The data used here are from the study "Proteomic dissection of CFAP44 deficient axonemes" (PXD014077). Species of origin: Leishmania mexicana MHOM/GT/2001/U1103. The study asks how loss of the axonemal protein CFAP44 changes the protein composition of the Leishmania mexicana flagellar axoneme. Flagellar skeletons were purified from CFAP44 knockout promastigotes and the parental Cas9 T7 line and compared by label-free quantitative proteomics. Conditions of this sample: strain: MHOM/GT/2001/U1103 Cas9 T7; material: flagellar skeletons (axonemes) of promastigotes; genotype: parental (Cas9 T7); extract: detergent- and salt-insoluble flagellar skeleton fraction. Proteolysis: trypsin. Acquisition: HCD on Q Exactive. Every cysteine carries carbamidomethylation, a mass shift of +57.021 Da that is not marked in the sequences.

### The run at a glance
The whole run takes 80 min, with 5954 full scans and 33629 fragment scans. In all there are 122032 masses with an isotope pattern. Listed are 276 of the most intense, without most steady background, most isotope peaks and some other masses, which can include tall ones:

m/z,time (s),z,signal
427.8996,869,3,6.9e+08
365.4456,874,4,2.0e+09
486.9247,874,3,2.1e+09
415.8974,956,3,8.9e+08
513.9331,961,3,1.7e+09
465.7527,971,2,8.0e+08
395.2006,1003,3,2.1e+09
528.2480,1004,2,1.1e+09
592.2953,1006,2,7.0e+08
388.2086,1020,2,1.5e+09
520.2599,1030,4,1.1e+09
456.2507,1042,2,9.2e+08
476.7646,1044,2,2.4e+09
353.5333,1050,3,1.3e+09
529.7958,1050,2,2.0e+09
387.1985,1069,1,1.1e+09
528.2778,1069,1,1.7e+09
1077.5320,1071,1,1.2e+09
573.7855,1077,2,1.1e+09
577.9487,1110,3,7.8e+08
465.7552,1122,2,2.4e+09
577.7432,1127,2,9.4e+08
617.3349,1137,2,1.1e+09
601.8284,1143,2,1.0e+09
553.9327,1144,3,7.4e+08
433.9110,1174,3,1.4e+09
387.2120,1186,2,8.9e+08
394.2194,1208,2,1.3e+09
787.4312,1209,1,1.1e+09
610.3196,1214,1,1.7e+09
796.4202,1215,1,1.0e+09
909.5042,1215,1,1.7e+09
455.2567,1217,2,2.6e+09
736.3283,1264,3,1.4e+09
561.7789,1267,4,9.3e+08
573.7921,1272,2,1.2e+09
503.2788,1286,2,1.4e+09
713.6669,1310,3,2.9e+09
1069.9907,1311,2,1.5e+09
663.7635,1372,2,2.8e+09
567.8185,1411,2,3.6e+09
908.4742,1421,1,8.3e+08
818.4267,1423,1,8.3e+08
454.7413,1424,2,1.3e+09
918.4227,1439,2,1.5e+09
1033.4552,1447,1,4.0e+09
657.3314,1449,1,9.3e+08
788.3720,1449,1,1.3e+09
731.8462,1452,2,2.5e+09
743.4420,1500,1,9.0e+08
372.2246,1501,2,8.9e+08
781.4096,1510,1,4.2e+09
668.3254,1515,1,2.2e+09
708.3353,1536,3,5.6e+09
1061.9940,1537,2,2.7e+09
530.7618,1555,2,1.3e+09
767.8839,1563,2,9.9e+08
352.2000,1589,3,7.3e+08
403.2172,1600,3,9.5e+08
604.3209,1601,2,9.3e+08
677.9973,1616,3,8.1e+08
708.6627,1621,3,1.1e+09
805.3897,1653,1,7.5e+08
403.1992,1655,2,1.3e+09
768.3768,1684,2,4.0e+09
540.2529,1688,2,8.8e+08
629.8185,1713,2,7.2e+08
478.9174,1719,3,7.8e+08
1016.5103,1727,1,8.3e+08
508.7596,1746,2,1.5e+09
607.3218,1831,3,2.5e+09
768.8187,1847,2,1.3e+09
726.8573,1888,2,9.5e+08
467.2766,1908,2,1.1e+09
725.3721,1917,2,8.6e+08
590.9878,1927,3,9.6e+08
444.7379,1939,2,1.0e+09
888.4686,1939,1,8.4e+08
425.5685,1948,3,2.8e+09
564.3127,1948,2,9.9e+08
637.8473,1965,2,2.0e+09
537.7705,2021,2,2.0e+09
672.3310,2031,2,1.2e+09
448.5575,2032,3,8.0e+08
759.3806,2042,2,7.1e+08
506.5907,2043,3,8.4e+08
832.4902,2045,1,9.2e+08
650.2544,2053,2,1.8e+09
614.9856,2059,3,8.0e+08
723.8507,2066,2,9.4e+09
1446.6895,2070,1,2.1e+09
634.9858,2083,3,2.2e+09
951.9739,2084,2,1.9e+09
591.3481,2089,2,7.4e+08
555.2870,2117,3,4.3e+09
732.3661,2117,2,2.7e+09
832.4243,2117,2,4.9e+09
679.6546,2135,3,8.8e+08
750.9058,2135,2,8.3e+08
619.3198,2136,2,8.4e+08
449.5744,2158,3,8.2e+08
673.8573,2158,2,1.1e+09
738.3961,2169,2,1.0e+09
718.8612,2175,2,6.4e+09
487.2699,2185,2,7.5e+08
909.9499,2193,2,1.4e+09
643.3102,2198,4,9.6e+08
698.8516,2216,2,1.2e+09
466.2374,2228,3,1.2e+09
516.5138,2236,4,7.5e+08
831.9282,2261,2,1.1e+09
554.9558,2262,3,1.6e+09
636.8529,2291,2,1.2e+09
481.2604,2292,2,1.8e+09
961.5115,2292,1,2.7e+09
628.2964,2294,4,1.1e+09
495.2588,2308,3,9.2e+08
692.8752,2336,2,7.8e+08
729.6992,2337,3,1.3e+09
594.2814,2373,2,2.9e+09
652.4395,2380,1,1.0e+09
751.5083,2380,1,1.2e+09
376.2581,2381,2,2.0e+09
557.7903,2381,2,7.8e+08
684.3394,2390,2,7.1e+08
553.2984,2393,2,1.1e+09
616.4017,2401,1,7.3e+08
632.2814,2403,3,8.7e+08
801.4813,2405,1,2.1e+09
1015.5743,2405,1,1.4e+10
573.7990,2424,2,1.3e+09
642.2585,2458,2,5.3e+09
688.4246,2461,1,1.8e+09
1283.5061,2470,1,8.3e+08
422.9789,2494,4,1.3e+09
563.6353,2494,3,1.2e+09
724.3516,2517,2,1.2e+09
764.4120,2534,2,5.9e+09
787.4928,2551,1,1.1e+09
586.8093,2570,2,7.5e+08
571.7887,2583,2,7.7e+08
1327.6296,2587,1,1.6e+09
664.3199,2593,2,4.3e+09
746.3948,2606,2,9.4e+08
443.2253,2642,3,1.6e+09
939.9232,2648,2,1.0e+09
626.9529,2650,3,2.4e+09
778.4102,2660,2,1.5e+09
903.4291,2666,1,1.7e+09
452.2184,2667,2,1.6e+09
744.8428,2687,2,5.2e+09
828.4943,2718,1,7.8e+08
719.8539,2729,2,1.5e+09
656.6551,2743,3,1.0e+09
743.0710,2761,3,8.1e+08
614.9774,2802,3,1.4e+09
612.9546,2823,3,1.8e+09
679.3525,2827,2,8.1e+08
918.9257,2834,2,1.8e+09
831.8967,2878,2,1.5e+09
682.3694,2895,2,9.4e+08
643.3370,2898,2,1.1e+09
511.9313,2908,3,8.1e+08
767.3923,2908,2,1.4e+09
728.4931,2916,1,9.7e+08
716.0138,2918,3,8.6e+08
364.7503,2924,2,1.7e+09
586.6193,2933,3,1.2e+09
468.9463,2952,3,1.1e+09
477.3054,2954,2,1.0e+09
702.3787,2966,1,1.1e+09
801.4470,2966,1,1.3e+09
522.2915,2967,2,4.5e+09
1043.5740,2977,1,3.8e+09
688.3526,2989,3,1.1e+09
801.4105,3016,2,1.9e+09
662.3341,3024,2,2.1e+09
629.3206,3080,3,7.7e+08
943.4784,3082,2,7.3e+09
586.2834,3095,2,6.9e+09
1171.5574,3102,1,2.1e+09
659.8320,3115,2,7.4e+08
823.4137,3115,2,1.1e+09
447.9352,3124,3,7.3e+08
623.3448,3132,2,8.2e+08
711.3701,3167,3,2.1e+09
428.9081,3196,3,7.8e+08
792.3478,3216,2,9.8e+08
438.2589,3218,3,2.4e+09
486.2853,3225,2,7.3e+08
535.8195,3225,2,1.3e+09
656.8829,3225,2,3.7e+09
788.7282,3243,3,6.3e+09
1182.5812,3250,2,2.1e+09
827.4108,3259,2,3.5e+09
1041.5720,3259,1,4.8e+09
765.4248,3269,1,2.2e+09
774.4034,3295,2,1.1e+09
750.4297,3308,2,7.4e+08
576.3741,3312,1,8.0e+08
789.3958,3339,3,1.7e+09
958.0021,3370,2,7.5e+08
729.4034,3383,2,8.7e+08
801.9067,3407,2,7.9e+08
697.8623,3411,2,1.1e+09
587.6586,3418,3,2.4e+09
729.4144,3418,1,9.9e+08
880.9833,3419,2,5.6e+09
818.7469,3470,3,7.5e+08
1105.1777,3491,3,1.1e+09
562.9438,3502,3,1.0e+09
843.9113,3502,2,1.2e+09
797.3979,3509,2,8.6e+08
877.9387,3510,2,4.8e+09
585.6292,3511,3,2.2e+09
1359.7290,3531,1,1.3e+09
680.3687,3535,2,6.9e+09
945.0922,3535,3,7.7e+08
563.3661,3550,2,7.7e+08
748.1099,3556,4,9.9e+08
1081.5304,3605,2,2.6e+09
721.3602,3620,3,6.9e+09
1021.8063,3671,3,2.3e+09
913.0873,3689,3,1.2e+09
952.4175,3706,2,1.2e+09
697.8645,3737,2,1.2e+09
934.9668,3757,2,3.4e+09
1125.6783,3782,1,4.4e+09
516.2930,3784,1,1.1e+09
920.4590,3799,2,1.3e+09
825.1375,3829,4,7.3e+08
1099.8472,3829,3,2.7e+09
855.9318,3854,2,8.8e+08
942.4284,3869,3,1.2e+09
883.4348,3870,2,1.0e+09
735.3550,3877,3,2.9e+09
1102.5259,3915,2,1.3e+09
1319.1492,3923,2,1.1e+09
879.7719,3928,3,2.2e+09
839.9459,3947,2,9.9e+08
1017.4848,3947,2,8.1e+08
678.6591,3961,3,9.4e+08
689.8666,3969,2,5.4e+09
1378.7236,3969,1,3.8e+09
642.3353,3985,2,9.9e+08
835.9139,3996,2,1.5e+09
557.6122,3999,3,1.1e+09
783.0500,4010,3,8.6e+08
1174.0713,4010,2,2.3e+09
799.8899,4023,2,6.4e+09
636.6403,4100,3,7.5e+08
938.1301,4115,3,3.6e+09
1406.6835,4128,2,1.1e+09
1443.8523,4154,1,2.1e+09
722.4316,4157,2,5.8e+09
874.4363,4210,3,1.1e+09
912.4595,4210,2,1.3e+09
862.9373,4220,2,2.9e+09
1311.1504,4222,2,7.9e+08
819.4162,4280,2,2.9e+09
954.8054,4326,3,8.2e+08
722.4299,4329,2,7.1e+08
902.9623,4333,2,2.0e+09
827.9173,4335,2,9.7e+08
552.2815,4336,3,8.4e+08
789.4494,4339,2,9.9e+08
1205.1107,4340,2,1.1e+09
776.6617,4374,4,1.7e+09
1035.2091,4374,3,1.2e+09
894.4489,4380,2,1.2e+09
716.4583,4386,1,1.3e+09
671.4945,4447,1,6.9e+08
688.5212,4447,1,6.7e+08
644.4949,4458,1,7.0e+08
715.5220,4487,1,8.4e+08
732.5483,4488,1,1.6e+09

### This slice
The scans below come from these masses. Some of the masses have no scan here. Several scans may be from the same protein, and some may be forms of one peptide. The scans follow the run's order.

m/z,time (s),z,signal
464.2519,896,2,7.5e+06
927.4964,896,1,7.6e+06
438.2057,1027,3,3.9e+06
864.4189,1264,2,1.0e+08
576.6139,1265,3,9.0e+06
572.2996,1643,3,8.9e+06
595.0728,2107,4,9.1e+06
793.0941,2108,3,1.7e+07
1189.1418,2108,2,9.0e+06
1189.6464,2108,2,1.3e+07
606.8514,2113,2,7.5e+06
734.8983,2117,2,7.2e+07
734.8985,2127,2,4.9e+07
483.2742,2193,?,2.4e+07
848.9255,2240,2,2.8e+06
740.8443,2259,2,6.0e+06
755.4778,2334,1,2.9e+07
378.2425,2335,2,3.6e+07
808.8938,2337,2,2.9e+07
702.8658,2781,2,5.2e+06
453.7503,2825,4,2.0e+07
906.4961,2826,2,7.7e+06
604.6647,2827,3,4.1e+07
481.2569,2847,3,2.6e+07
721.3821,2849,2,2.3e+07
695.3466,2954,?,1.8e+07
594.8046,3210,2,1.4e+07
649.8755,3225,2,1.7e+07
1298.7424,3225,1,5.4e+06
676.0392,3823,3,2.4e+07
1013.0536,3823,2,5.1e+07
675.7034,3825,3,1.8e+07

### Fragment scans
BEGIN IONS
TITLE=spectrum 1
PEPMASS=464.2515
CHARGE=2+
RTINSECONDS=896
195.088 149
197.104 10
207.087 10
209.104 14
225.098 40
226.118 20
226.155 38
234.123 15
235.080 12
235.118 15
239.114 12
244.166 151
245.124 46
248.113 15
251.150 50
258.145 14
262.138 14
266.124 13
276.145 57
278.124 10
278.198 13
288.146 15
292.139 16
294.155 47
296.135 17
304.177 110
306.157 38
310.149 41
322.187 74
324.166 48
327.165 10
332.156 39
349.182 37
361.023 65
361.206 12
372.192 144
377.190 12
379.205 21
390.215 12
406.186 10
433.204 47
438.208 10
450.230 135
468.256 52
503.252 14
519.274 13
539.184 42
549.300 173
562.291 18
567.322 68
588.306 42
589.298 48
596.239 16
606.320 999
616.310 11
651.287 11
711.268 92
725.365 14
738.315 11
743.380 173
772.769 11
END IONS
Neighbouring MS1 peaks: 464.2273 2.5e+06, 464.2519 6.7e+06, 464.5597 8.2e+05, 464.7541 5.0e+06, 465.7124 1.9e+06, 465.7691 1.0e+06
ID: ALHGVTSSR (0.90)
Source protein: Uncharacterized protein (LMXM_11_0890, E9ANN3)
Explained peaks: 606.320 (y(6)), 743.380 (y(7)), 549.300 (y(5)), 195.088 (int. HG), 372.192 (y(7)++), 450.230 (y(4)), 304.177 (b(3)-H2O), 322.187 (b(3)), 251.150 (int. LH), 589.298 (y(6)-NH3), 433.204 (y(4)-NH3), 294.155 (int. HGV), 245.124 (y(2)-NH3), 588.306 (y(6)-H2O), 332.156 (y(3)-NH3), 349.182 (y(3)), 379.205 (b(4)), 258.145 (int. GVT), 725.365 (y(7)-H2O)

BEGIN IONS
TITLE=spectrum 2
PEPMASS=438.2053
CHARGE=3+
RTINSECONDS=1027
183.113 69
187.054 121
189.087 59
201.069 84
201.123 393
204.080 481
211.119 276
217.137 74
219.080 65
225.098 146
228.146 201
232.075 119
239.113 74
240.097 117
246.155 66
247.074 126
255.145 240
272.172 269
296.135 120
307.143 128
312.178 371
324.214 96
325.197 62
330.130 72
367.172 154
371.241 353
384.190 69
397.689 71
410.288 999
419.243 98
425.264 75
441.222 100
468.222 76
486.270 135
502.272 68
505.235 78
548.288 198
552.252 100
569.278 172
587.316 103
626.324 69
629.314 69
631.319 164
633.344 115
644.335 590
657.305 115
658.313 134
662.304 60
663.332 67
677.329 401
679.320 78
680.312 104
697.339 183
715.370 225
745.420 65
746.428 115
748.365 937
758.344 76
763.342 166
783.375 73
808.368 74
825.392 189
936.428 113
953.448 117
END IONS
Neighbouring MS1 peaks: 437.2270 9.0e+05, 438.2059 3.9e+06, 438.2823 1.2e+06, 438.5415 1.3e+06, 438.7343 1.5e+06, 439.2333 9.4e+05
ID: MDIQQQQEHR (0.98)
Source protein: Uncharacterized protein (LMXM_36_6130, E9AU48)
Explained peaks: 312.178 (y(2)), 825.392 (y(6)), 697.339 (y(5)), 569.278 (y(4)), 247.074 (b(2)), 953.448 (y(7)), 936.428 (y(7)-NH3), 680.312 (y(5)-NH3), 441.222 (y(3)), 552.252 (y(4)-NH3), 679.320 (y(5)-H2O), 468.222 (y(7)-H2O++), 808.368 (y(6)-NH3), 219.080 (a(2))

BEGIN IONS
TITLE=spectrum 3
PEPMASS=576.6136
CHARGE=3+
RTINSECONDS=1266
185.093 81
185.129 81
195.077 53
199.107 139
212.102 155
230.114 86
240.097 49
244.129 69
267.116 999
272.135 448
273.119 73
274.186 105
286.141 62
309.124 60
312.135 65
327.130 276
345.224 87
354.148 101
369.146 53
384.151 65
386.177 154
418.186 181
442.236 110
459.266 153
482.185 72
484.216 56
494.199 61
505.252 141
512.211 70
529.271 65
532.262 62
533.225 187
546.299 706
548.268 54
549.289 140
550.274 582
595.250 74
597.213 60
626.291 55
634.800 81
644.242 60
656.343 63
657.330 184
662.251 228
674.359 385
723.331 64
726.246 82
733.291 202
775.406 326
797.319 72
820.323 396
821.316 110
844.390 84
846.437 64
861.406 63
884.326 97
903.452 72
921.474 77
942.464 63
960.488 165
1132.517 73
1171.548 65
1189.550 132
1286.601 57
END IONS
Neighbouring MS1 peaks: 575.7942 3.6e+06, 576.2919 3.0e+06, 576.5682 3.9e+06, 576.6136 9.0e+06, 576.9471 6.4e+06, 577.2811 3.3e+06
ID: GVSPTPGGDGGATQSNAVR (0.99)
Source protein: Uncharacterized protein (LMXM_11_0890, E9ANN3)
Explained peaks: 546.299 (y(5)), 674.359 (y(6)), 775.406 (y(7)), 327.130 (int. PGGD), 657.330 (y(6)-NH3), 960.488 (y(10)), 212.102 (int. PGG), 459.266 (y(4)), 1189.550 (y(13)), 442.236 (b(5)), 274.186 (y(2)), 345.224 (y(3)), 230.114 (int. GAT), 634.800 (y(14)-H2O++), 273.119 (int. SNA), 1132.517 (y(12)), 903.452 (y(9)), 244.129 (b(3)), 1171.548 (y(13)-H2O), 529.271 (y(5)-NH3), 384.151 (int. PGGDG), 846.437 (y(8)), 942.464 (y(10)-H2O), 656.343 (y(6)-H2O), 286.141 (int. SPT), 1286.601 (y(14))

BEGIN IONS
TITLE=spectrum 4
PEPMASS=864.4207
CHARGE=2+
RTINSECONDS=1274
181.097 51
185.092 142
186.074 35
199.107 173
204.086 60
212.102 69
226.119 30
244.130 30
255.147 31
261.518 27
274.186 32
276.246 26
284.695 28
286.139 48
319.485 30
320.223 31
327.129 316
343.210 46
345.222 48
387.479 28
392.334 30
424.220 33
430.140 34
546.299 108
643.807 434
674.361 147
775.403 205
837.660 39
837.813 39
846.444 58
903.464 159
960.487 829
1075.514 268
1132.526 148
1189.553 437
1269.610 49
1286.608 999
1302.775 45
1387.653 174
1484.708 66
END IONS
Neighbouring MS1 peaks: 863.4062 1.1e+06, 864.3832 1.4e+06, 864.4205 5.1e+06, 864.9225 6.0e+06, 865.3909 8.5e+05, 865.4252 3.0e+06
The same neutral mass as scan 3, at another charge and at about the same time. Shared peaks include scan 3's y(6), y(7), y(8), y(9), y(10), y(12), y(13) and y(14).
ID: GVSPTPGGDGGATQSNAVR (0.99)
Source protein: Uncharacterized protein (LMXM_11_0890, E9ANN3)
Explained peaks: 1286.608 (y(14)), 960.487 (y(10)), 1189.553 (y(13)), 643.807 (y(14)++), 327.129 (int. PGGD), 1075.514 (y(11)), 775.403 (y(7)), 1387.653 (y(15)), 199.107 (int. PT), 903.464 (y(9)), 1132.526 (y(12)), 674.361 (y(6)), 185.092 (int. SP), 546.299 (y(5)), 212.102 (int. PGG), 1484.708 (y(16)), 846.444 (y(8)), 181.097 (int. PT-H2O), 286.139 (int. SPT), 345.222 (y(3)), 424.220 (b(5)-H2O), 274.186 (y(2)), 244.130 (b(3)), 226.119 (b(3)-H2O)

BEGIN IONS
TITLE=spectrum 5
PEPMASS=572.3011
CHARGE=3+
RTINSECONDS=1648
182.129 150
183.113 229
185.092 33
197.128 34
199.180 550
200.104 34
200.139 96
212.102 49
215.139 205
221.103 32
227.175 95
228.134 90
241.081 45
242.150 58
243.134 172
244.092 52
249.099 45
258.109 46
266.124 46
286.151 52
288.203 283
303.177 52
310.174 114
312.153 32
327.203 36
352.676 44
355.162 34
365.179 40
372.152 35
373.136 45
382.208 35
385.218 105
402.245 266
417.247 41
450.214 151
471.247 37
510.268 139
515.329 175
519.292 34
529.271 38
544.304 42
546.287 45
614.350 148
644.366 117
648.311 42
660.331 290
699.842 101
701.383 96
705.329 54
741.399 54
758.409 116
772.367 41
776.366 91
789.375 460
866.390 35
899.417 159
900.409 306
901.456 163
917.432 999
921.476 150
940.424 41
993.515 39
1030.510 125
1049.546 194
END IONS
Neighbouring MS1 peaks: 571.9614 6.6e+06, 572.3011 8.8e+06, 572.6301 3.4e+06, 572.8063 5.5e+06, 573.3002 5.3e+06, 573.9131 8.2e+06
ID: QVTAQHGAYNEIVQR via the M+1 peak (0.90)
Source protein: Uncharacterized protein (LMXM_36_6130, E9AU48)
Explained peaks: 402.245 (y(3)), 515.329 (y(4)), 921.476 (y(7)), 510.268 (b(5)-H2O), 644.366 (y(5)), 758.409 (y(6)), 385.218 (y(3)-NH3), 200.139 (a(2)), 776.366 (b(8)-NH3), 228.134 (b(2)), 705.329 (b(7)-NH3), 303.177 (y(2)), 286.151 (y(2)-NH3), 266.124 (int. HGA), 352.676 (b(7)-H2O++), 648.311 (b(6)-NH3), 529.271 (y(14)+++), 382.208 (b(4)-H2O), 312.153 (b(3)-NH3)

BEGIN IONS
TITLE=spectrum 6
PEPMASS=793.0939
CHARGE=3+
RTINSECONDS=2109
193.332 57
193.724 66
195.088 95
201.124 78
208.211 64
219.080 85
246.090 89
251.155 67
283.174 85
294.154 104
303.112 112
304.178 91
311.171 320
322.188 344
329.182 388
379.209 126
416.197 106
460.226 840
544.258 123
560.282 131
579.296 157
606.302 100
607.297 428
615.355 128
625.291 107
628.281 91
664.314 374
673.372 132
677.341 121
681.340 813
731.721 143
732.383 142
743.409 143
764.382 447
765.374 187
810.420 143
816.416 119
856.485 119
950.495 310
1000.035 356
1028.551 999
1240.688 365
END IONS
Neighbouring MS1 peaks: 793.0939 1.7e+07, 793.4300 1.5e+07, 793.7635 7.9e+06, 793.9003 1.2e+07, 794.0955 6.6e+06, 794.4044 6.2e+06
ID: ALHGVTSSRLDQQQLQQAAAVR (0.90)
Source protein: Uncharacterized protein (LMXM_11_0890, E9ANN3)
Explained peaks: 1028.551 (y(19)++), 1240.688 (y(11)), 1000.035 (y(18)++), 322.188 (b(3)), 950.495 (y(17)++), 743.409 (y(7)), 731.721 (y(20)+++), 615.355 (y(6)), 379.209 (b(4)), 856.485 (y(8)), 294.154 (int. HGV), 304.178 (b(3)-H2O)

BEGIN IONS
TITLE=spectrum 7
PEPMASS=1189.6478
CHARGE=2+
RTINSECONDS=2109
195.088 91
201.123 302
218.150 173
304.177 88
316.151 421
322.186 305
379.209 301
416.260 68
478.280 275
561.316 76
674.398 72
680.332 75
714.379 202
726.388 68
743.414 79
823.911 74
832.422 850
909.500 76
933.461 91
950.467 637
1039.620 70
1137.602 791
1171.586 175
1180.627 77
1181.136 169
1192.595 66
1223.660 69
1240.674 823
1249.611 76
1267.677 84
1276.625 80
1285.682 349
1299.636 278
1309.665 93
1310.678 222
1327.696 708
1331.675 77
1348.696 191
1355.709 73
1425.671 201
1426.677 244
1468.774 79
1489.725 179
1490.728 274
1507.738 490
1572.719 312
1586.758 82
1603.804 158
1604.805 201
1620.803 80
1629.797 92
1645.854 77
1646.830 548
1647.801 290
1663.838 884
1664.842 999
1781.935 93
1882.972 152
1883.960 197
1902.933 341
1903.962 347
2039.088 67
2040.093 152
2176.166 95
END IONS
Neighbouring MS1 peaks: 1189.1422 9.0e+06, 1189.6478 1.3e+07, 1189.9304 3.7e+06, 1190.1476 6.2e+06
ID: ALHGVTSSRLDQQQLQQAAAVR via the M+1 peak (0.90)
Source protein: Uncharacterized protein (LMXM_11_0890, E9ANN3)
Explained peaks: 1240.674 (y(11)), 1137.602 (b(11)), 322.186 (b(3)), 379.209 (b(4)), 478.280 (b(5)), 1883.960 (y(17)-NH3 iso1), 1181.136 (precursor-NH3++ iso1), 1882.972 (y(17)-NH3), 2040.093 (y(19)-NH3 iso1), 1781.935 (y(16)-NH3), 304.177 (b(3)-H2O), 743.414 (y(7)), 1468.774 (y(13)), 1180.627 (precursor-NH3++), 909.500 (b(9)), 561.316 (b(6)-H2O), 1355.709 (y(12)), 1223.660 (y(11)-NH3), 726.388 (y(7)-NH3), 416.260 (y(4)), 2039.088 (y(19)-NH3)

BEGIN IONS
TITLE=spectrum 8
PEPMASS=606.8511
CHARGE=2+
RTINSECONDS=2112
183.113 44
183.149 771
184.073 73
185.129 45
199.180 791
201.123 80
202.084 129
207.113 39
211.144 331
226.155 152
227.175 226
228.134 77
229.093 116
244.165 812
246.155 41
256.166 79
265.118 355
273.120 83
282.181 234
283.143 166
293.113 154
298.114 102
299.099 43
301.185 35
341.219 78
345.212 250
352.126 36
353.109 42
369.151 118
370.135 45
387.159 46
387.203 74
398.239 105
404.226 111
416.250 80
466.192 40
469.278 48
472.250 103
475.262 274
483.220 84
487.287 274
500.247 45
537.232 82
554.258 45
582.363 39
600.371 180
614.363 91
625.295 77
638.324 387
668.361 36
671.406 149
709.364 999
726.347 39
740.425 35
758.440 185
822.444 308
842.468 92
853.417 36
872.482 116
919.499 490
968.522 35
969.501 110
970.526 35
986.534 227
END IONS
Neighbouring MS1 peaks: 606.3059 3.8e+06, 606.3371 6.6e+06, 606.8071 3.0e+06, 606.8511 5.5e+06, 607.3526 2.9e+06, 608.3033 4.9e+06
ID: LLNNSALAATPK (0.99)
Source protein: 1-alkyl-2-acetylglycerophosphocholine esterase (LMXM_34_3020, E9B6I1)
Explained peaks: 244.165 (y(2)), 199.180 (a(2)), 487.287 (y(5)), 345.212 (y(3)), 986.534 (y(10)), 227.175 (b(2)), 758.440 (y(8)), 600.371 (y(6)), 226.155 (y(2)-H2O), 671.406 (y(7)), 872.482 (y(9)), 969.501 (y(10)-NH3), 398.239 (y(4)-H2O), 273.120 (int. NSA), 416.250 (y(4)), 256.166 (int. ALA), 341.219 (b(3)), 469.278 (y(5)-H2O), 387.159 (int. NNSA), 582.363 (y(6)-H2O), 968.522 (y(10)-H2O), 740.425 (y(8)-H2O)

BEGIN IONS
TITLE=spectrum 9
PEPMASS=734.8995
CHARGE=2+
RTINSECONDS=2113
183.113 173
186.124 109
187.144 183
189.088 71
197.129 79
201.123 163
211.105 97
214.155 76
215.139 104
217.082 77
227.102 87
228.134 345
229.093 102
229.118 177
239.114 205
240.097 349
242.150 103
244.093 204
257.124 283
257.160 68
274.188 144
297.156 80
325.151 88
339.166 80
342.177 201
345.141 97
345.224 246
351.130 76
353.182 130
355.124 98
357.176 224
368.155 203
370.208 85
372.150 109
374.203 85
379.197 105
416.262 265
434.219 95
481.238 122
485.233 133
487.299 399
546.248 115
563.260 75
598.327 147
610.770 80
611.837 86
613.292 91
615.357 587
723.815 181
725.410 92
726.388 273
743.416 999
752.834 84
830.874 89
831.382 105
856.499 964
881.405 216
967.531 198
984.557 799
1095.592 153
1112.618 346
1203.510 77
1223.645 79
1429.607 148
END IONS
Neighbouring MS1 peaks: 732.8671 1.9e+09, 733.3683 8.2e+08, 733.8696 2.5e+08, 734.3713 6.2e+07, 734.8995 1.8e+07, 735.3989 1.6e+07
Against scan 6, the neutral mass is about 908.48 Da lighter. The peaks in common include scan 6's y(6), y(7) and y(8).
ID: LDQQQLQQAAAVR (0.99)
Source protein: Uncharacterized protein (LMXM_11_0890, E9ANN3)
Explained peaks: 743.416 (y(7)), 856.499 (y(8)), 984.557 (y(9)), 615.357 (y(6)), 487.299 (y(5)), 1112.618 (y(10)), 257.124 (int. QQ), 416.262 (y(4)), 345.224 (y(3)), 357.176 (b(3)), 244.093 (int. DQ), 342.177 (int. QAAA), 967.531 (y(9)-NH3), 229.118 (b(2)), 201.123 (a(2)), 1095.592 (y(10)-NH3), 598.327 (y(6)-NH3), 274.188 (y(2)), 485.233 (b(4)), 372.150 (int. DQQ), 242.150 (int. QL), 211.105 (b(2)-H2O), 613.292 (b(5)), 370.208 (int. QQL), 339.166 (b(3)-H2O), 1223.645 (y(11)-NH3), 214.155 (int. QL-CO), 257.160 (y(2)-NH3)

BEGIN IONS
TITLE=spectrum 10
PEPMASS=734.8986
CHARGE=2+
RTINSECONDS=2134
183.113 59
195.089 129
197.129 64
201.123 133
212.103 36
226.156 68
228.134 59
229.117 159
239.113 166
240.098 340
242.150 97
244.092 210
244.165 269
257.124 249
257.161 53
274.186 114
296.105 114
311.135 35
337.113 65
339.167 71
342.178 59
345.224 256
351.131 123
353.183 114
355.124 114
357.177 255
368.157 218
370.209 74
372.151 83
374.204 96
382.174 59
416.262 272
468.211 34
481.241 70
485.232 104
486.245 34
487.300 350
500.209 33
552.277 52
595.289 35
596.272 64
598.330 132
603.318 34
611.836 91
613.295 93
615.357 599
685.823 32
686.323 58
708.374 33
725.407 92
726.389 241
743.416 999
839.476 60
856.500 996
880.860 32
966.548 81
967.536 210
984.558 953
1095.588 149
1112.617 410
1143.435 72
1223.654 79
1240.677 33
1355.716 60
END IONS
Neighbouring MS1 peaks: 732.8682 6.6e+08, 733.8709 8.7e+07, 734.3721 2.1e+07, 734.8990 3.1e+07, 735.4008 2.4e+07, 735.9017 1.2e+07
Same precursor as scan 9 and at about the same time. The peaks in common include scan 9's y(3), y(4), y(5), y(6), y(7), y(8), y(9) and y(10).
ID: LDQQQLQQAAAVR (0.99)
Source protein: Uncharacterized protein (LMXM_11_0890, E9ANN3)
Explained peaks: 743.416 (y(7)), 856.500 (y(8)), 984.558 (y(9)), 615.357 (y(6)), 1112.617 (y(10)), 487.300 (y(5)), 416.262 (y(4)), 345.224 (y(3)), 357.177 (b(3)), 257.124 (int. QQ), 244.092 (int. DQ), 967.536 (y(9)-NH3), 229.117 (b(2)), 1095.588 (y(10)-NH3), 201.123 (a(2)), 598.330 (y(6)-NH3), 274.186 (y(2)), 485.232 (b(4)), 242.150 (int. QL), 613.295 (b(5)), 372.151 (int. DQQ), 1223.654 (y(11)-NH3), 370.209 (int. QQL), 339.167 (b(3)-H2O), 596.272 (b(5)-NH3), 839.476 (y(8)-NH3), 342.178 (int. QAAA), 257.161 (y(2)-NH3), 595.289 (b(5)-H2O), 468.211 (b(4)-NH3), 500.209 (int. DQQQ), 708.374 (b(6)-H2O), 1240.677 (y(11))

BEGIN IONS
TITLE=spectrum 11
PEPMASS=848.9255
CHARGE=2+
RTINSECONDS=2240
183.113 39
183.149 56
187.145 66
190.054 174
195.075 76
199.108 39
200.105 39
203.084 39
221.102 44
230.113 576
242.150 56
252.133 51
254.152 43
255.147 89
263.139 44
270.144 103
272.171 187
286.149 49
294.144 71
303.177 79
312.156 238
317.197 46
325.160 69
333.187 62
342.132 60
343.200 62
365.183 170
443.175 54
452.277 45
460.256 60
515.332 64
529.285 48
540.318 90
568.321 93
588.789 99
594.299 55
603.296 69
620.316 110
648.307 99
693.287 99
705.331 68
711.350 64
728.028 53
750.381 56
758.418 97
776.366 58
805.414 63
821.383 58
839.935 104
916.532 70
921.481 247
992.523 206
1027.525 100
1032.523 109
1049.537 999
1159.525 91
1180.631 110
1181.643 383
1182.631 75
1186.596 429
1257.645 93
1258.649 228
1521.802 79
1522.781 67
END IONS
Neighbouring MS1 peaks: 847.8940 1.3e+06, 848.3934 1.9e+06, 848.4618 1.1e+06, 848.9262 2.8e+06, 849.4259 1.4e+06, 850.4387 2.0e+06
ID: [-17.0265]-QVTAQHGAYNEIVQR (0.99)
Source protein: Uncharacterized protein (LMXM_36_6130, E9AU48)
Explained peaks: 1049.537 (y(9)), 1186.596 (y(10)), 921.481 (y(7)), 312.156 (b(3)), 992.523 (y(8)), 365.183 (b(4)-H2O), 620.316 (a(6)), 1032.523 (y(9)-NH3), 648.307 (b(6)), 758.418 (y(6)), 303.177 (y(2)), 294.144 (b(3)-H2O), 705.331 (b(7)), 515.332 (y(4)), 776.366 (b(8)), 286.149 (y(2)-NH3), 183.113 (a(2))

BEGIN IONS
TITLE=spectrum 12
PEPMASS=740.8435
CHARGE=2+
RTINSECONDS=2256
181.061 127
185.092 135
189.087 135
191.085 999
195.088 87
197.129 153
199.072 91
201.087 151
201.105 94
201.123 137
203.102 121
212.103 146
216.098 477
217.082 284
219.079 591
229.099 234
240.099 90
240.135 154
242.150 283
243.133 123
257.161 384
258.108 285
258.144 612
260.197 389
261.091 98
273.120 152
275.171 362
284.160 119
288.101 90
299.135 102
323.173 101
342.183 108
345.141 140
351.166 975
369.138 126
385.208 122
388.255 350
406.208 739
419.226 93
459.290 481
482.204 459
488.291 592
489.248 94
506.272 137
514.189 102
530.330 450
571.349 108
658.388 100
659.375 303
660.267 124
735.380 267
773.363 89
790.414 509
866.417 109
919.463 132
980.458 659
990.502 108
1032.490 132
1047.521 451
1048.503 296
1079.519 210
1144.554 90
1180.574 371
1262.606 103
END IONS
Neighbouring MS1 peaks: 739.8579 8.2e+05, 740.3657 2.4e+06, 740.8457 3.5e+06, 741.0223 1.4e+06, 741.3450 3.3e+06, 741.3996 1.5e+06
ID: SMSQGAEMEAALQK (0.99)
Source protein: Uncharacterized protein (LMXM_36_6130, E9AU48)
Explained peaks: 191.085 (a(2)), 258.144 (y(2)-NH3), 219.079 (b(2)), 790.414 (y(7)), 459.290 (y(4)), 1047.521 (y(10)), 530.330 (y(5)), 257.161 (y(2)-H2O), 275.171 (y(2)), 388.255 (y(3)), 659.375 (y(6)), 258.108 (int. GAE), 273.120 (int. SQG), 919.463 (y(8)), 385.208 (int. EAAL), 990.502 (y(9)), 1262.606 (y(12)), 240.099 (int. GAE-H2O), 288.101 (b(3)-H2O)

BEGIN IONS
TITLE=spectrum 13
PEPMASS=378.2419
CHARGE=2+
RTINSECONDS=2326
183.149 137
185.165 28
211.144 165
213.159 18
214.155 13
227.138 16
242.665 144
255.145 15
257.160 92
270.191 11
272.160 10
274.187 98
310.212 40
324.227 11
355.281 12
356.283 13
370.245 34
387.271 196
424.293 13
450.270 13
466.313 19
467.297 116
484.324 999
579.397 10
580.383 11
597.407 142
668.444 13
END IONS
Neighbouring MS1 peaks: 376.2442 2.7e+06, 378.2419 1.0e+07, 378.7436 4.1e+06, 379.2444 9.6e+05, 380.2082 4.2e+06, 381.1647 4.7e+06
ID: SALPLVR (0.99)
Source protein: Uncharacterized protein (LMXM_11_0890, E9ANN3)
Explained peaks: 484.324 (y(4)), 387.271 (y(3)), 211.144 (int. LP), 242.665 (y(4)++), 597.407 (y(5)), 183.149 (int. LP-CO), 467.297 (y(4)-NH3), 274.187 (y(2)), 257.160 (y(2)-NH3), 310.212 (int. PLV), 370.245 (y(3)-NH3), 185.165 (int. LV-CO), 466.313 (y(4)-H2O), 213.159 (int. LV), 668.444 (y(6)), 324.227 (int. LPL), 580.383 (y(5)-NH3), 272.160 (b(3))

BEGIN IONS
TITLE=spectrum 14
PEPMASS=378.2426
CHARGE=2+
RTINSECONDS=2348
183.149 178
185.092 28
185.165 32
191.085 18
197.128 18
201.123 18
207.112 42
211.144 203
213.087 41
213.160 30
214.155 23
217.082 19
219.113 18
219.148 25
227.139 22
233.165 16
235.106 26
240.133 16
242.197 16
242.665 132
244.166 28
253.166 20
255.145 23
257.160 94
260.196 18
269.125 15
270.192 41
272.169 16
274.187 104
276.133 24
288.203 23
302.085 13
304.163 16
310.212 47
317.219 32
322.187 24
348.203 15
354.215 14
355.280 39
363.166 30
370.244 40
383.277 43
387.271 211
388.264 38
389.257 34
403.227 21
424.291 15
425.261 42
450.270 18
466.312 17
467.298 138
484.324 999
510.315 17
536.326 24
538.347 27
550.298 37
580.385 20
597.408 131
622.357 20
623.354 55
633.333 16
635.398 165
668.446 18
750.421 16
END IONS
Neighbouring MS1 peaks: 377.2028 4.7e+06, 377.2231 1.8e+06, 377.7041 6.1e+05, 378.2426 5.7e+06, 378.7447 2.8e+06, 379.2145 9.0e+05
The same precursor as scan 13 and at about the same time. The peaks in common include scan 13's y(2), y(3), y(4), y(4)++, y(5) and y(6).
ID: SALPLVR (0.99)
Source protein: Uncharacterized protein (LMXM_11_0890, E9ANN3)
Explained peaks: 484.324 (y(4)), 387.271 (y(3)), 211.144 (int. LP), 183.149 (int. LP-CO), 467.298 (y(4)-NH3), 242.665 (y(4)++), 597.408 (y(5)), 274.187 (y(2)), 257.160 (y(2)-NH3), 310.212 (int. PLV), 370.244 (y(3)-NH3), 185.165 (int. LV-CO), 213.160 (int. LV), 244.166 (a(3)), 580.385 (y(5)-NH3), 668.446 (y(6)), 466.312 (y(4)-H2O)

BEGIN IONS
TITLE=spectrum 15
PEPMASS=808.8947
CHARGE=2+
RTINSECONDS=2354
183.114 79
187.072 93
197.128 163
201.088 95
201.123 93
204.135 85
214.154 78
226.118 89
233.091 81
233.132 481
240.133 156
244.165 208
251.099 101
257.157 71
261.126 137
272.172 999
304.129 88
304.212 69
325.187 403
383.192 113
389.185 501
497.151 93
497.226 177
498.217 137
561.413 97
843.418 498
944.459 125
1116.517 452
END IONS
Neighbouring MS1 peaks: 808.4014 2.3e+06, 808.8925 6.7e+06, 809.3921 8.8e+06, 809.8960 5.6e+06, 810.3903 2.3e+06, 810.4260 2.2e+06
ID: none found

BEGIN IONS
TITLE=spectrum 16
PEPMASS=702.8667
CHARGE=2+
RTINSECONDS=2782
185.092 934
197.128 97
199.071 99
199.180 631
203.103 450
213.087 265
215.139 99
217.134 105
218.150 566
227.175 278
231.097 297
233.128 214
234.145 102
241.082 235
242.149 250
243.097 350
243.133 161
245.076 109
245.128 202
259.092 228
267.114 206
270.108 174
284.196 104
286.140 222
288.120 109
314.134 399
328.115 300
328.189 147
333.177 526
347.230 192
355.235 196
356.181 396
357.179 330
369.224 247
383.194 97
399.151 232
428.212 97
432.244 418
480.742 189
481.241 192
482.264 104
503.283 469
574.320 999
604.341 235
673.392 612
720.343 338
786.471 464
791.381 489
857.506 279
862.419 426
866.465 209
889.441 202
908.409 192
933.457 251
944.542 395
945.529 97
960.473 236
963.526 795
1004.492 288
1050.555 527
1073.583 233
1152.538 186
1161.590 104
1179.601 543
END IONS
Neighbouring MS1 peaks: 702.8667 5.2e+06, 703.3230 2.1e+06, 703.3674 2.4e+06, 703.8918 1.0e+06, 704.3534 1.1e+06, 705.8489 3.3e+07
ID: TTEESALVAAVDAK (0.99)
Source protein: 1-alkyl-2-acetylglycerophosphocholine esterase (LMXM_34_3020, E9B6I1)
Explained peaks: 574.320 (y(6)), 185.092 (b(2)-H2O), 673.392 (y(7)), 218.150 (y(2)), 333.177 (y(3)), 503.283 (y(5)), 786.471 (y(8)), 203.103 (b(2)), 432.244 (y(4)), 314.134 (b(3)-H2O), 944.542 (y(10)), 357.179 (int. AAVD), 857.506 (y(9)), 242.149 (int. VAA), 1073.583 (y(11)), 286.140 (int. AVD), 355.235 (int. ALVA), 270.108 (int. ESA-H2O), 328.189 (y(7)-H2O++), 288.120 (int. ESA), 284.196 (int. ALV)
Probable co-eluting peptide: ILESPYVQSTLR, 2+, precursor 703.39. Ions: 227.175 (b(2)), 604.341 (y(5)), 963.526 (y(8)), 1050.555 (y(9)), 1179.601 (y(10))

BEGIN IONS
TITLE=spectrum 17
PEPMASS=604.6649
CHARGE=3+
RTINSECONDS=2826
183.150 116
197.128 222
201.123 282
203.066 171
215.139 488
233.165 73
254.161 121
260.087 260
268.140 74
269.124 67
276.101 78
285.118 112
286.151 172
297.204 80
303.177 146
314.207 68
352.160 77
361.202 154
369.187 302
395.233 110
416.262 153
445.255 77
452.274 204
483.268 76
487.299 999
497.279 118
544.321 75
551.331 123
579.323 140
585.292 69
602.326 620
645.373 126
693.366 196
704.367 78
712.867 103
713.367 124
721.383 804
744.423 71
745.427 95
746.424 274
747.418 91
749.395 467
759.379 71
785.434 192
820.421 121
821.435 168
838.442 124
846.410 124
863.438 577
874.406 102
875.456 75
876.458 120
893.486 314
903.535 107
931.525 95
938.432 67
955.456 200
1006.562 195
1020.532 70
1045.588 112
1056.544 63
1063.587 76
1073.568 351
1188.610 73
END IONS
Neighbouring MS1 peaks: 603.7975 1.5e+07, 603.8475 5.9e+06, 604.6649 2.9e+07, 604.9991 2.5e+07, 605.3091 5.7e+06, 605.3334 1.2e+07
ID: ELKPRDPLNFDALQR (0.99)
Source protein: Uncharacterized protein (LMXM_11_0890, E9ANN3)
Explained peaks: 487.299 (y(4)), 721.383 (y(12)++), 602.326 (y(5)), 863.438 (y(7)), 215.139 (a(2)), 749.395 (y(6)), 1073.568 (y(9)), 369.187 (int. PRD), 693.366 (int. PRDPLN), 785.434 (y(13)++), 286.151 (y(2)-NH3), 361.202 (b(6)-H2O++), 416.262 (y(3)), 303.177 (y(2)), 579.323 (int. PRDPL), 713.367 (y(12)-NH3++ iso1), 846.410 (y(7)-NH3), 254.161 (int. PR), 1045.588 (b(9)-H2O), 712.867 (y(12)-NH3++), 931.525 (b(8)-H2O), 1063.587 (b(9)), 1188.610 (y(10)), 585.292 (y(5)-NH3), 1056.544 (y(9)-NH3)
Probable co-eluting peptide: TVLFTTVAAQR, 2+, precursor 603.84. Ions: 201.123 (b(2)), 314.207 (b(3)), 445.255 (y(4)), 544.321 (y(5)), 645.373 (y(6)), 893.486 (y(8)), 1006.562 (y(9))

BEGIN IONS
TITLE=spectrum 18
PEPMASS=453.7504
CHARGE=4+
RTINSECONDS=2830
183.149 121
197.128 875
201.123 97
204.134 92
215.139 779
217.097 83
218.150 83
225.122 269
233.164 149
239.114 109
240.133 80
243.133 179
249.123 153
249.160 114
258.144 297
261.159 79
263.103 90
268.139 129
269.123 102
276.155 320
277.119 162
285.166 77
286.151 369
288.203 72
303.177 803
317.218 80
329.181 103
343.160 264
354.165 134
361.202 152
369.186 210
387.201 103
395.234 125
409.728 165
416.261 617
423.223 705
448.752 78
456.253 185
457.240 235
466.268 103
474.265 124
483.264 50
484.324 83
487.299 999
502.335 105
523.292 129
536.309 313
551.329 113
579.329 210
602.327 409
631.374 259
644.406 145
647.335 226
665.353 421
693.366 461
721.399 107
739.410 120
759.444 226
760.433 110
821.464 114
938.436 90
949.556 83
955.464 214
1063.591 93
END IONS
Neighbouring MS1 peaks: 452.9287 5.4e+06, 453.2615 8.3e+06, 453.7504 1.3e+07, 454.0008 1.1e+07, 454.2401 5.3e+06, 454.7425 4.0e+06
Same neutral mass as scan 17, in a different charge state and at about the same time. Shared peaks include that scan's b(9), y(2), y(3), y(4) and y(5).
ID: ELKPRDPLNFDALQR (0.99)
Source protein: Uncharacterized protein (LMXM_11_0890, E9ANN3)
Explained peaks: 487.299 (y(4)), 303.177 (y(2)), 215.139 (a(2)), 416.261 (y(3)), 693.366 (int. PRDPLN), 602.327 (y(5)), 286.151 (y(2)-NH3), 225.122 (b(2)-H2O), 369.186 (int. PRD), 579.329 (int. PRDPL), 243.133 (b(2)), 409.728 (b(7)-H2O++), 361.202 (b(6)-H2O++), 523.292 (b(9)-H2O++), 739.410 (b(6)), 721.399 (b(6)-H2O), 466.268 (b(8)-H2O++), 1063.591 (b(9)), 263.103 (int. FD), 949.556 (b(8)), 285.166 (y(2)-H2O)

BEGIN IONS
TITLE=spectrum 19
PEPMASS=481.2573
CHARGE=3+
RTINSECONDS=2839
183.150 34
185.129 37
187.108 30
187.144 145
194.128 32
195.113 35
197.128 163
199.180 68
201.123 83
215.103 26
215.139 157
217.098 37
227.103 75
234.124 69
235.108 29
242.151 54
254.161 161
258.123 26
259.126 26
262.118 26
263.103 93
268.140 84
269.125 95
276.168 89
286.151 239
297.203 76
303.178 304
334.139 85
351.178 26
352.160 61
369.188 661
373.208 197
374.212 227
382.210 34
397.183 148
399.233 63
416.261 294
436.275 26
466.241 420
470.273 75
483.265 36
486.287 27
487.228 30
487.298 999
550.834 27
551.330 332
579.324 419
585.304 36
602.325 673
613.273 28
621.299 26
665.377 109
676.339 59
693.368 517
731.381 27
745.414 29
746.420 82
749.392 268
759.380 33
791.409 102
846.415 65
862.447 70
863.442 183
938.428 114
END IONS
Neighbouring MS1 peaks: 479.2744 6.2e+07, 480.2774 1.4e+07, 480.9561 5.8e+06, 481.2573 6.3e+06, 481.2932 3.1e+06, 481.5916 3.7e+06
Against scan 18, this peptide measures about 370.22 Da lighter. The peaks in common include that scan's y(2), y(3), y(4) and y(5). Shifted by that mass: that scan's b(6) to 369.188 (b(3) here), b(8) to 579.324 (b(5) here), b(9) to 693.368 (b(6) here).
ID: PRDPLNFDALQR (0.99)
Source protein: Uncharacterized protein (LMXM_11_0890, E9ANN3)
Explained peaks: 487.298 (y(4)), 602.325 (y(5)), 369.188 (b(3)), 693.368 (b(6)), 466.241 (b(4)), 579.324 (b(5)), 551.330 (a(5)), 303.178 (y(2)), 416.261 (y(3)), 749.392 (y(6)), 286.151 (y(2)-NH3), 863.442 (y(7)), 254.161 (b(2)), 938.428 (b(8)-NH3), 665.377 (a(6)), 263.103 (int. FD), 334.139 (int. FDA), 470.273 (y(4)-NH3), 234.124 (int. NF-CO), 846.415 (y(7)-NH3), 399.233 (y(3)-NH3), 352.160 (b(3)-NH3), 676.339 (b(6)-NH3), 242.151 (int. LQ), 185.129 (int. AL), 585.304 (y(5)-NH3), 235.108 (int. FD-CO), 731.381 (y(6)-H2O), 262.118 (int. NF), 351.178 (b(3)-H2O)

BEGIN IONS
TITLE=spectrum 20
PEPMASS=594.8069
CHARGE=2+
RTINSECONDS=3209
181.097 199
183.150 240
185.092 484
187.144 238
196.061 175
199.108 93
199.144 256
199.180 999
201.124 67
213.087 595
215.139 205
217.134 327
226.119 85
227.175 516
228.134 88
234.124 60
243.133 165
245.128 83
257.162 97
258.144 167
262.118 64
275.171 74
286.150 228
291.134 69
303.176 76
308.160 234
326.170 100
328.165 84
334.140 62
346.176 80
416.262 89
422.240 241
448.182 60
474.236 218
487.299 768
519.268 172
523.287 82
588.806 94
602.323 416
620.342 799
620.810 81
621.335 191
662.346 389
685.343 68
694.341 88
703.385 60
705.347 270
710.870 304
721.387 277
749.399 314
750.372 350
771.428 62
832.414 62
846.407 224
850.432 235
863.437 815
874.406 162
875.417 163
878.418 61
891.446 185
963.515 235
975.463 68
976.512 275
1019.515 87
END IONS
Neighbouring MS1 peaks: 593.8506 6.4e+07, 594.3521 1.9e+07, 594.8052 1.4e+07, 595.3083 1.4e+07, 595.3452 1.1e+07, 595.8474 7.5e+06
Against scan 19, this peptide measures about 253.15 Da lighter. The peaks in common include that scan's y(2), y(3), y(4), y(5), y(6) and y(7). Moved by the same mass: that scan's b(4) to 213.087 (b(2) here), b(5) to 326.170 (b(3) here).
ID: DPLNFDALQR (0.99)
Source protein: Uncharacterized protein (LMXM_11_0890, E9ANN3)
Explained peaks: 863.437 (y(7)), 487.299 (y(4)), 213.087 (b(2)), 185.092 (a(2)), 602.323 (y(5)), 749.399 (y(6)), 976.512 (y(8)), 308.160 (b(3)-H2O), 286.150 (y(2)-NH3), 846.407 (y(7)-NH3), 326.170 (b(3)), 416.262 (y(3)), 303.176 (y(2)), 334.140 (int. FDA), 448.182 (int. NFDA)
Probable co-eluting peptide: LLLETPTFQK, 2+, precursor 595.35. Ions: 227.175 (b(2)), 275.171 (y(2)), 422.240 (y(3)), 523.287 (y(4)), 620.342 (y(5)), 721.387 (y(6)), 850.432 (y(7)), 963.515 (y(8))

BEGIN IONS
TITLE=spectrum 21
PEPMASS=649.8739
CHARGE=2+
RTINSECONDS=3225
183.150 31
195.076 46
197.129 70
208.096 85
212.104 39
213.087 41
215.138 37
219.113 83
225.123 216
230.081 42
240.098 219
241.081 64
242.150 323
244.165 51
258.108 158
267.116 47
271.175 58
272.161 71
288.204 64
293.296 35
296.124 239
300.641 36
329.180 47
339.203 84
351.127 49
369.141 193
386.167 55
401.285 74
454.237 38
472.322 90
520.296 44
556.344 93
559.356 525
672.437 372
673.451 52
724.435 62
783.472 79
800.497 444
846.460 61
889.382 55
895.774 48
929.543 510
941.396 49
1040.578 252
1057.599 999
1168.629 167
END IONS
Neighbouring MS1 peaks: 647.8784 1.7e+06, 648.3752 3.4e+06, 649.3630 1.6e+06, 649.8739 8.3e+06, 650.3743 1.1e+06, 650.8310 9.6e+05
ID: LQQEQLSALLR (0.99)
Source protein: Uncharacterized protein (LMXM_36_6130, E9AU48)
Explained peaks: 1057.599 (y(9)), 559.356 (y(5)), 929.543 (y(8)), 800.497 (y(7)), 672.437 (y(6)), 242.150 (b(2)), 1040.578 (y(9)-NH3), 240.098 (int. QE-H2O), 225.123 (b(2)-NH3), 1168.629 (y(10)-NH3), 258.108 (int. QE), 472.322 (y(4)), 783.472 (y(7)-NH3), 401.285 (y(3)), 272.161 (int. LSA), 288.204 (y(2)), 271.175 (y(2)-NH3), 386.167 (int. QQE), 329.180 (int. QLS), 520.296 (y(9)-H2O++)

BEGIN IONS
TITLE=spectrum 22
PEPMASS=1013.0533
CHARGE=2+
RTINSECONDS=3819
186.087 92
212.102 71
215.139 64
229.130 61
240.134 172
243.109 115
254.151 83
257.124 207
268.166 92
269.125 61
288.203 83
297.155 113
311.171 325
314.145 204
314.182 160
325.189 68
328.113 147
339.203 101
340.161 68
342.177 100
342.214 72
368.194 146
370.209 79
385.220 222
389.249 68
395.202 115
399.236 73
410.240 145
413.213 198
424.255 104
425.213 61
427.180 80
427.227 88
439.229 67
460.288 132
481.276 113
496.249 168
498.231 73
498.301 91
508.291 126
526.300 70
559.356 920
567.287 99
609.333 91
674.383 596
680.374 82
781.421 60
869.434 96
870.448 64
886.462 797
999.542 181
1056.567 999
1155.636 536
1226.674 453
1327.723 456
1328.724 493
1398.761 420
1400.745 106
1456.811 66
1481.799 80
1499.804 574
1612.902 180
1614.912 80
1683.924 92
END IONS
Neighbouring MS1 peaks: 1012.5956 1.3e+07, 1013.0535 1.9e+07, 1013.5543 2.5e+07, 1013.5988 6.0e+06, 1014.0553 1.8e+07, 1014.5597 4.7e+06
ID: GVGGAALTATAVGLPDDVATLR (0.99)
Source protein: Uncharacterized protein (LMXM_11_0890, E9ANN3)
Explained peaks: 1056.567 (y(10)), 559.356 (y(5)), 886.462 (y(8)), 674.383 (y(6)), 1499.804 (y(15)), 1155.636 (y(11)), 1328.724 (y(13) iso1), 1327.723 (y(13)), 1226.674 (y(12)), 1398.761 (y(14)), 385.220 (a(6)), 257.124 (int. GGAA), 413.213 (b(6)), 999.542 (y(9)), 1612.902 (y(16)), 314.182 (a(5)), 328.113 (int. PDD), 460.288 (y(4)), 508.291 (b(7)-H2O), 395.202 (b(6)-H2O), 342.177 (b(5)), 869.434 (y(8)-NH3), 186.087 (int. GGA), 268.166 (int. GLP), 1683.924 (y(17)), 609.333 (b(8)-H2O), 498.301 (a(7)), 288.203 (y(2)), 680.374 (b(9)-H2O), 1481.799 (y(15)-H2O), 427.180 (int. PDDV), 526.300 (b(7)), 389.249 (y(3)), 215.139 (int. LT), 781.421 (b(10)-H2O)

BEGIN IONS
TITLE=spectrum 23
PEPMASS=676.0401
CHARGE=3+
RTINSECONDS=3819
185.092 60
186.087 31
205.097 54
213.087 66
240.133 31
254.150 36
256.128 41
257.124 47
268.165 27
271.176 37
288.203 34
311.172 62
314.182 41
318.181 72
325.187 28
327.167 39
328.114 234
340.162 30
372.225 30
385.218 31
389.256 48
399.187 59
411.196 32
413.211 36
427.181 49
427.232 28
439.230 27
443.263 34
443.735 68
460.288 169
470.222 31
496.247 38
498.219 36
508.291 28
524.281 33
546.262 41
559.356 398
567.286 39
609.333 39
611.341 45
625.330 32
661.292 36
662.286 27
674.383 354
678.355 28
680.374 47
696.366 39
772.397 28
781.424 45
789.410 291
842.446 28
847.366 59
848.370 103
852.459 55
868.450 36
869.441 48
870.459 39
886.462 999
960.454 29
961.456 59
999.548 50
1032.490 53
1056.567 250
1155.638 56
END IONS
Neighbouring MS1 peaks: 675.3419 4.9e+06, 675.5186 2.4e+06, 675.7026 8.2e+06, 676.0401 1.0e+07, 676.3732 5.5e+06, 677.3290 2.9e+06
ID: GVGGAALTATAVGLPDDVATLR via the M+1 peak (0.99)
Source protein: Uncharacterized protein (LMXM_11_0890, E9ANN3)
Explained peaks: 886.462 (y(8)), 559.356 (y(5)), 674.383 (y(6)), 789.410 (y(7)), 1056.567 (y(10)), 328.114 (int. PDD), 460.288 (y(4)), 443.735 (y(8)++), 213.087 (int. PD), 185.092 (int. PD-CO), 1155.638 (y(11)), 852.459 (b(11)-H2O), 999.548 (y(9)), 427.181 (int. PDDV), 869.441 (y(8)-NH3), 257.124 (int. GGAA), 680.374 (b(9)-H2O), 781.424 (b(10)-H2O), 870.459 (b(11)), 609.333 (b(8)-H2O), 271.176 (y(2)-NH3), 413.211 (b(6)), 498.219 (int. PDDVA), 868.450 (y(8)-H2O), 443.263 (y(4)-NH3), 288.203 (y(2)), 186.087 (int. GGA), 385.218 (a(6)), 372.225 (y(3)-NH3), 508.291 (b(7)-H2O), 268.165 (int. GLP)

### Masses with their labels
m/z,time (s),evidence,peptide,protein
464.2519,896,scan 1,ALHGVTSSR,Uncharacterized protein (E9ANN3)
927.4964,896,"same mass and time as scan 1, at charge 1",ALHGVTSSR,Uncharacterized protein (E9ANN3)
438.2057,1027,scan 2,MDIQQQQEHR,Uncharacterized protein (E9AU48)
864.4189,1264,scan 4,GVSPTPGGDGGATQSNAVR,Uncharacterized protein (E9ANN3)
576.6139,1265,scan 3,GVSPTPGGDGGATQSNAVR,Uncharacterized protein (E9ANN3)
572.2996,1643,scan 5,QVTAQHGAYNEIVQR via the M+1 peak,Uncharacterized protein (E9AU48)
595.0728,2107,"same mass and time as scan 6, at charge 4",ALHGVTSSRLDQQQLQQAAAVR,Uncharacterized protein (E9ANN3)
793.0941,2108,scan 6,ALHGVTSSRLDQQQLQQAAAVR,Uncharacterized protein (E9ANN3)
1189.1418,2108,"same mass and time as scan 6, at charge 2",ALHGVTSSRLDQQQLQQAAAVR,Uncharacterized protein (E9ANN3)
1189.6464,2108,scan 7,ALHGVTSSRLDQQQLQQAAAVR via the M+1 peak,Uncharacterized protein (E9ANN3)
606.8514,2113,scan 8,LLNNSALAATPK,1-alkyl-2-acetylglycerophosphocholine esterase (E9B6I1)
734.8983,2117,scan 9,LDQQQLQQAAAVR,Uncharacterized protein (E9ANN3)
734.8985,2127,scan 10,LDQQQLQQAAAVR,Uncharacterized protein (E9ANN3)
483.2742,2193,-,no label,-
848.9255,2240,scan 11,[-17.0265]-QVTAQHGAYNEIVQR,Uncharacterized protein (E9AU48)
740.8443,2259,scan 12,SMSQGAEMEAALQK,Uncharacterized protein (E9AU48)
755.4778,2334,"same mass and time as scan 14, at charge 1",SALPLVR,Uncharacterized protein (E9ANN3)
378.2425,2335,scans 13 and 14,SALPLVR,Uncharacterized protein (E9ANN3)
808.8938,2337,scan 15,no label,-
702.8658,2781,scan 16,TTEESALVAAVDAK,1-alkyl-2-acetylglycerophosphocholine esterase (E9B6I1)
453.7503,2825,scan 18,ELKPRDPLNFDALQR,Uncharacterized protein (E9ANN3)
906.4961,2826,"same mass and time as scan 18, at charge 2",ELKPRDPLNFDALQR,Uncharacterized protein (E9ANN3)
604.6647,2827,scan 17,ELKPRDPLNFDALQR,Uncharacterized protein (E9ANN3)
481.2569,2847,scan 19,PRDPLNFDALQR,Uncharacterized protein (E9ANN3)
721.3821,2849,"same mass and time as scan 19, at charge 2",PRDPLNFDALQR,Uncharacterized protein (E9ANN3)
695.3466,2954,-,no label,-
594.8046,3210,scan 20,DPLNFDALQR,Uncharacterized protein (E9ANN3)
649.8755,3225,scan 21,LQQEQLSALLR,Uncharacterized protein (E9AU48)
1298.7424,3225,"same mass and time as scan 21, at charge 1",LQQEQLSALLR,Uncharacterized protein (E9AU48)
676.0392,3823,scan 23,GVGGAALTATAVGLPDDVATLR via the M+1 peak,Uncharacterized protein (E9ANN3)
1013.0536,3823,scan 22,GVGGAALTATAVGLPDDVATLR,Uncharacterized protein (E9ANN3)
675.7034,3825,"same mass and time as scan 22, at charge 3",GVGGAALTATAVGLPDDVATLR,Uncharacterized protein (E9ANN3)

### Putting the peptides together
- Scans 1, 3, 4, 6, 7, 9, 10, 13, 14, 17, 18, 19, 20, 22 and 23: 9 peptides of Uncharacterized protein (LMXM_11_0890, E9ANN3). These scans cover residues 42-82 and 125-168 of its 1007 residues.
- Scans 2, 5, 11, 12 and 21: 4 peptides of Uncharacterized protein (LMXM_36_6130, E9AU48). These scans cover residues 110-120, 128-156 and 285-294 of its 321 residues.
- Scans 8 and 16: 2 peptides of 1-alkyl-2-acetylglycerophosphocholine esterase (LMXM_34_3020, E9B6I1). These scans cover residues 358-371 and 441-452 of its 453 residues.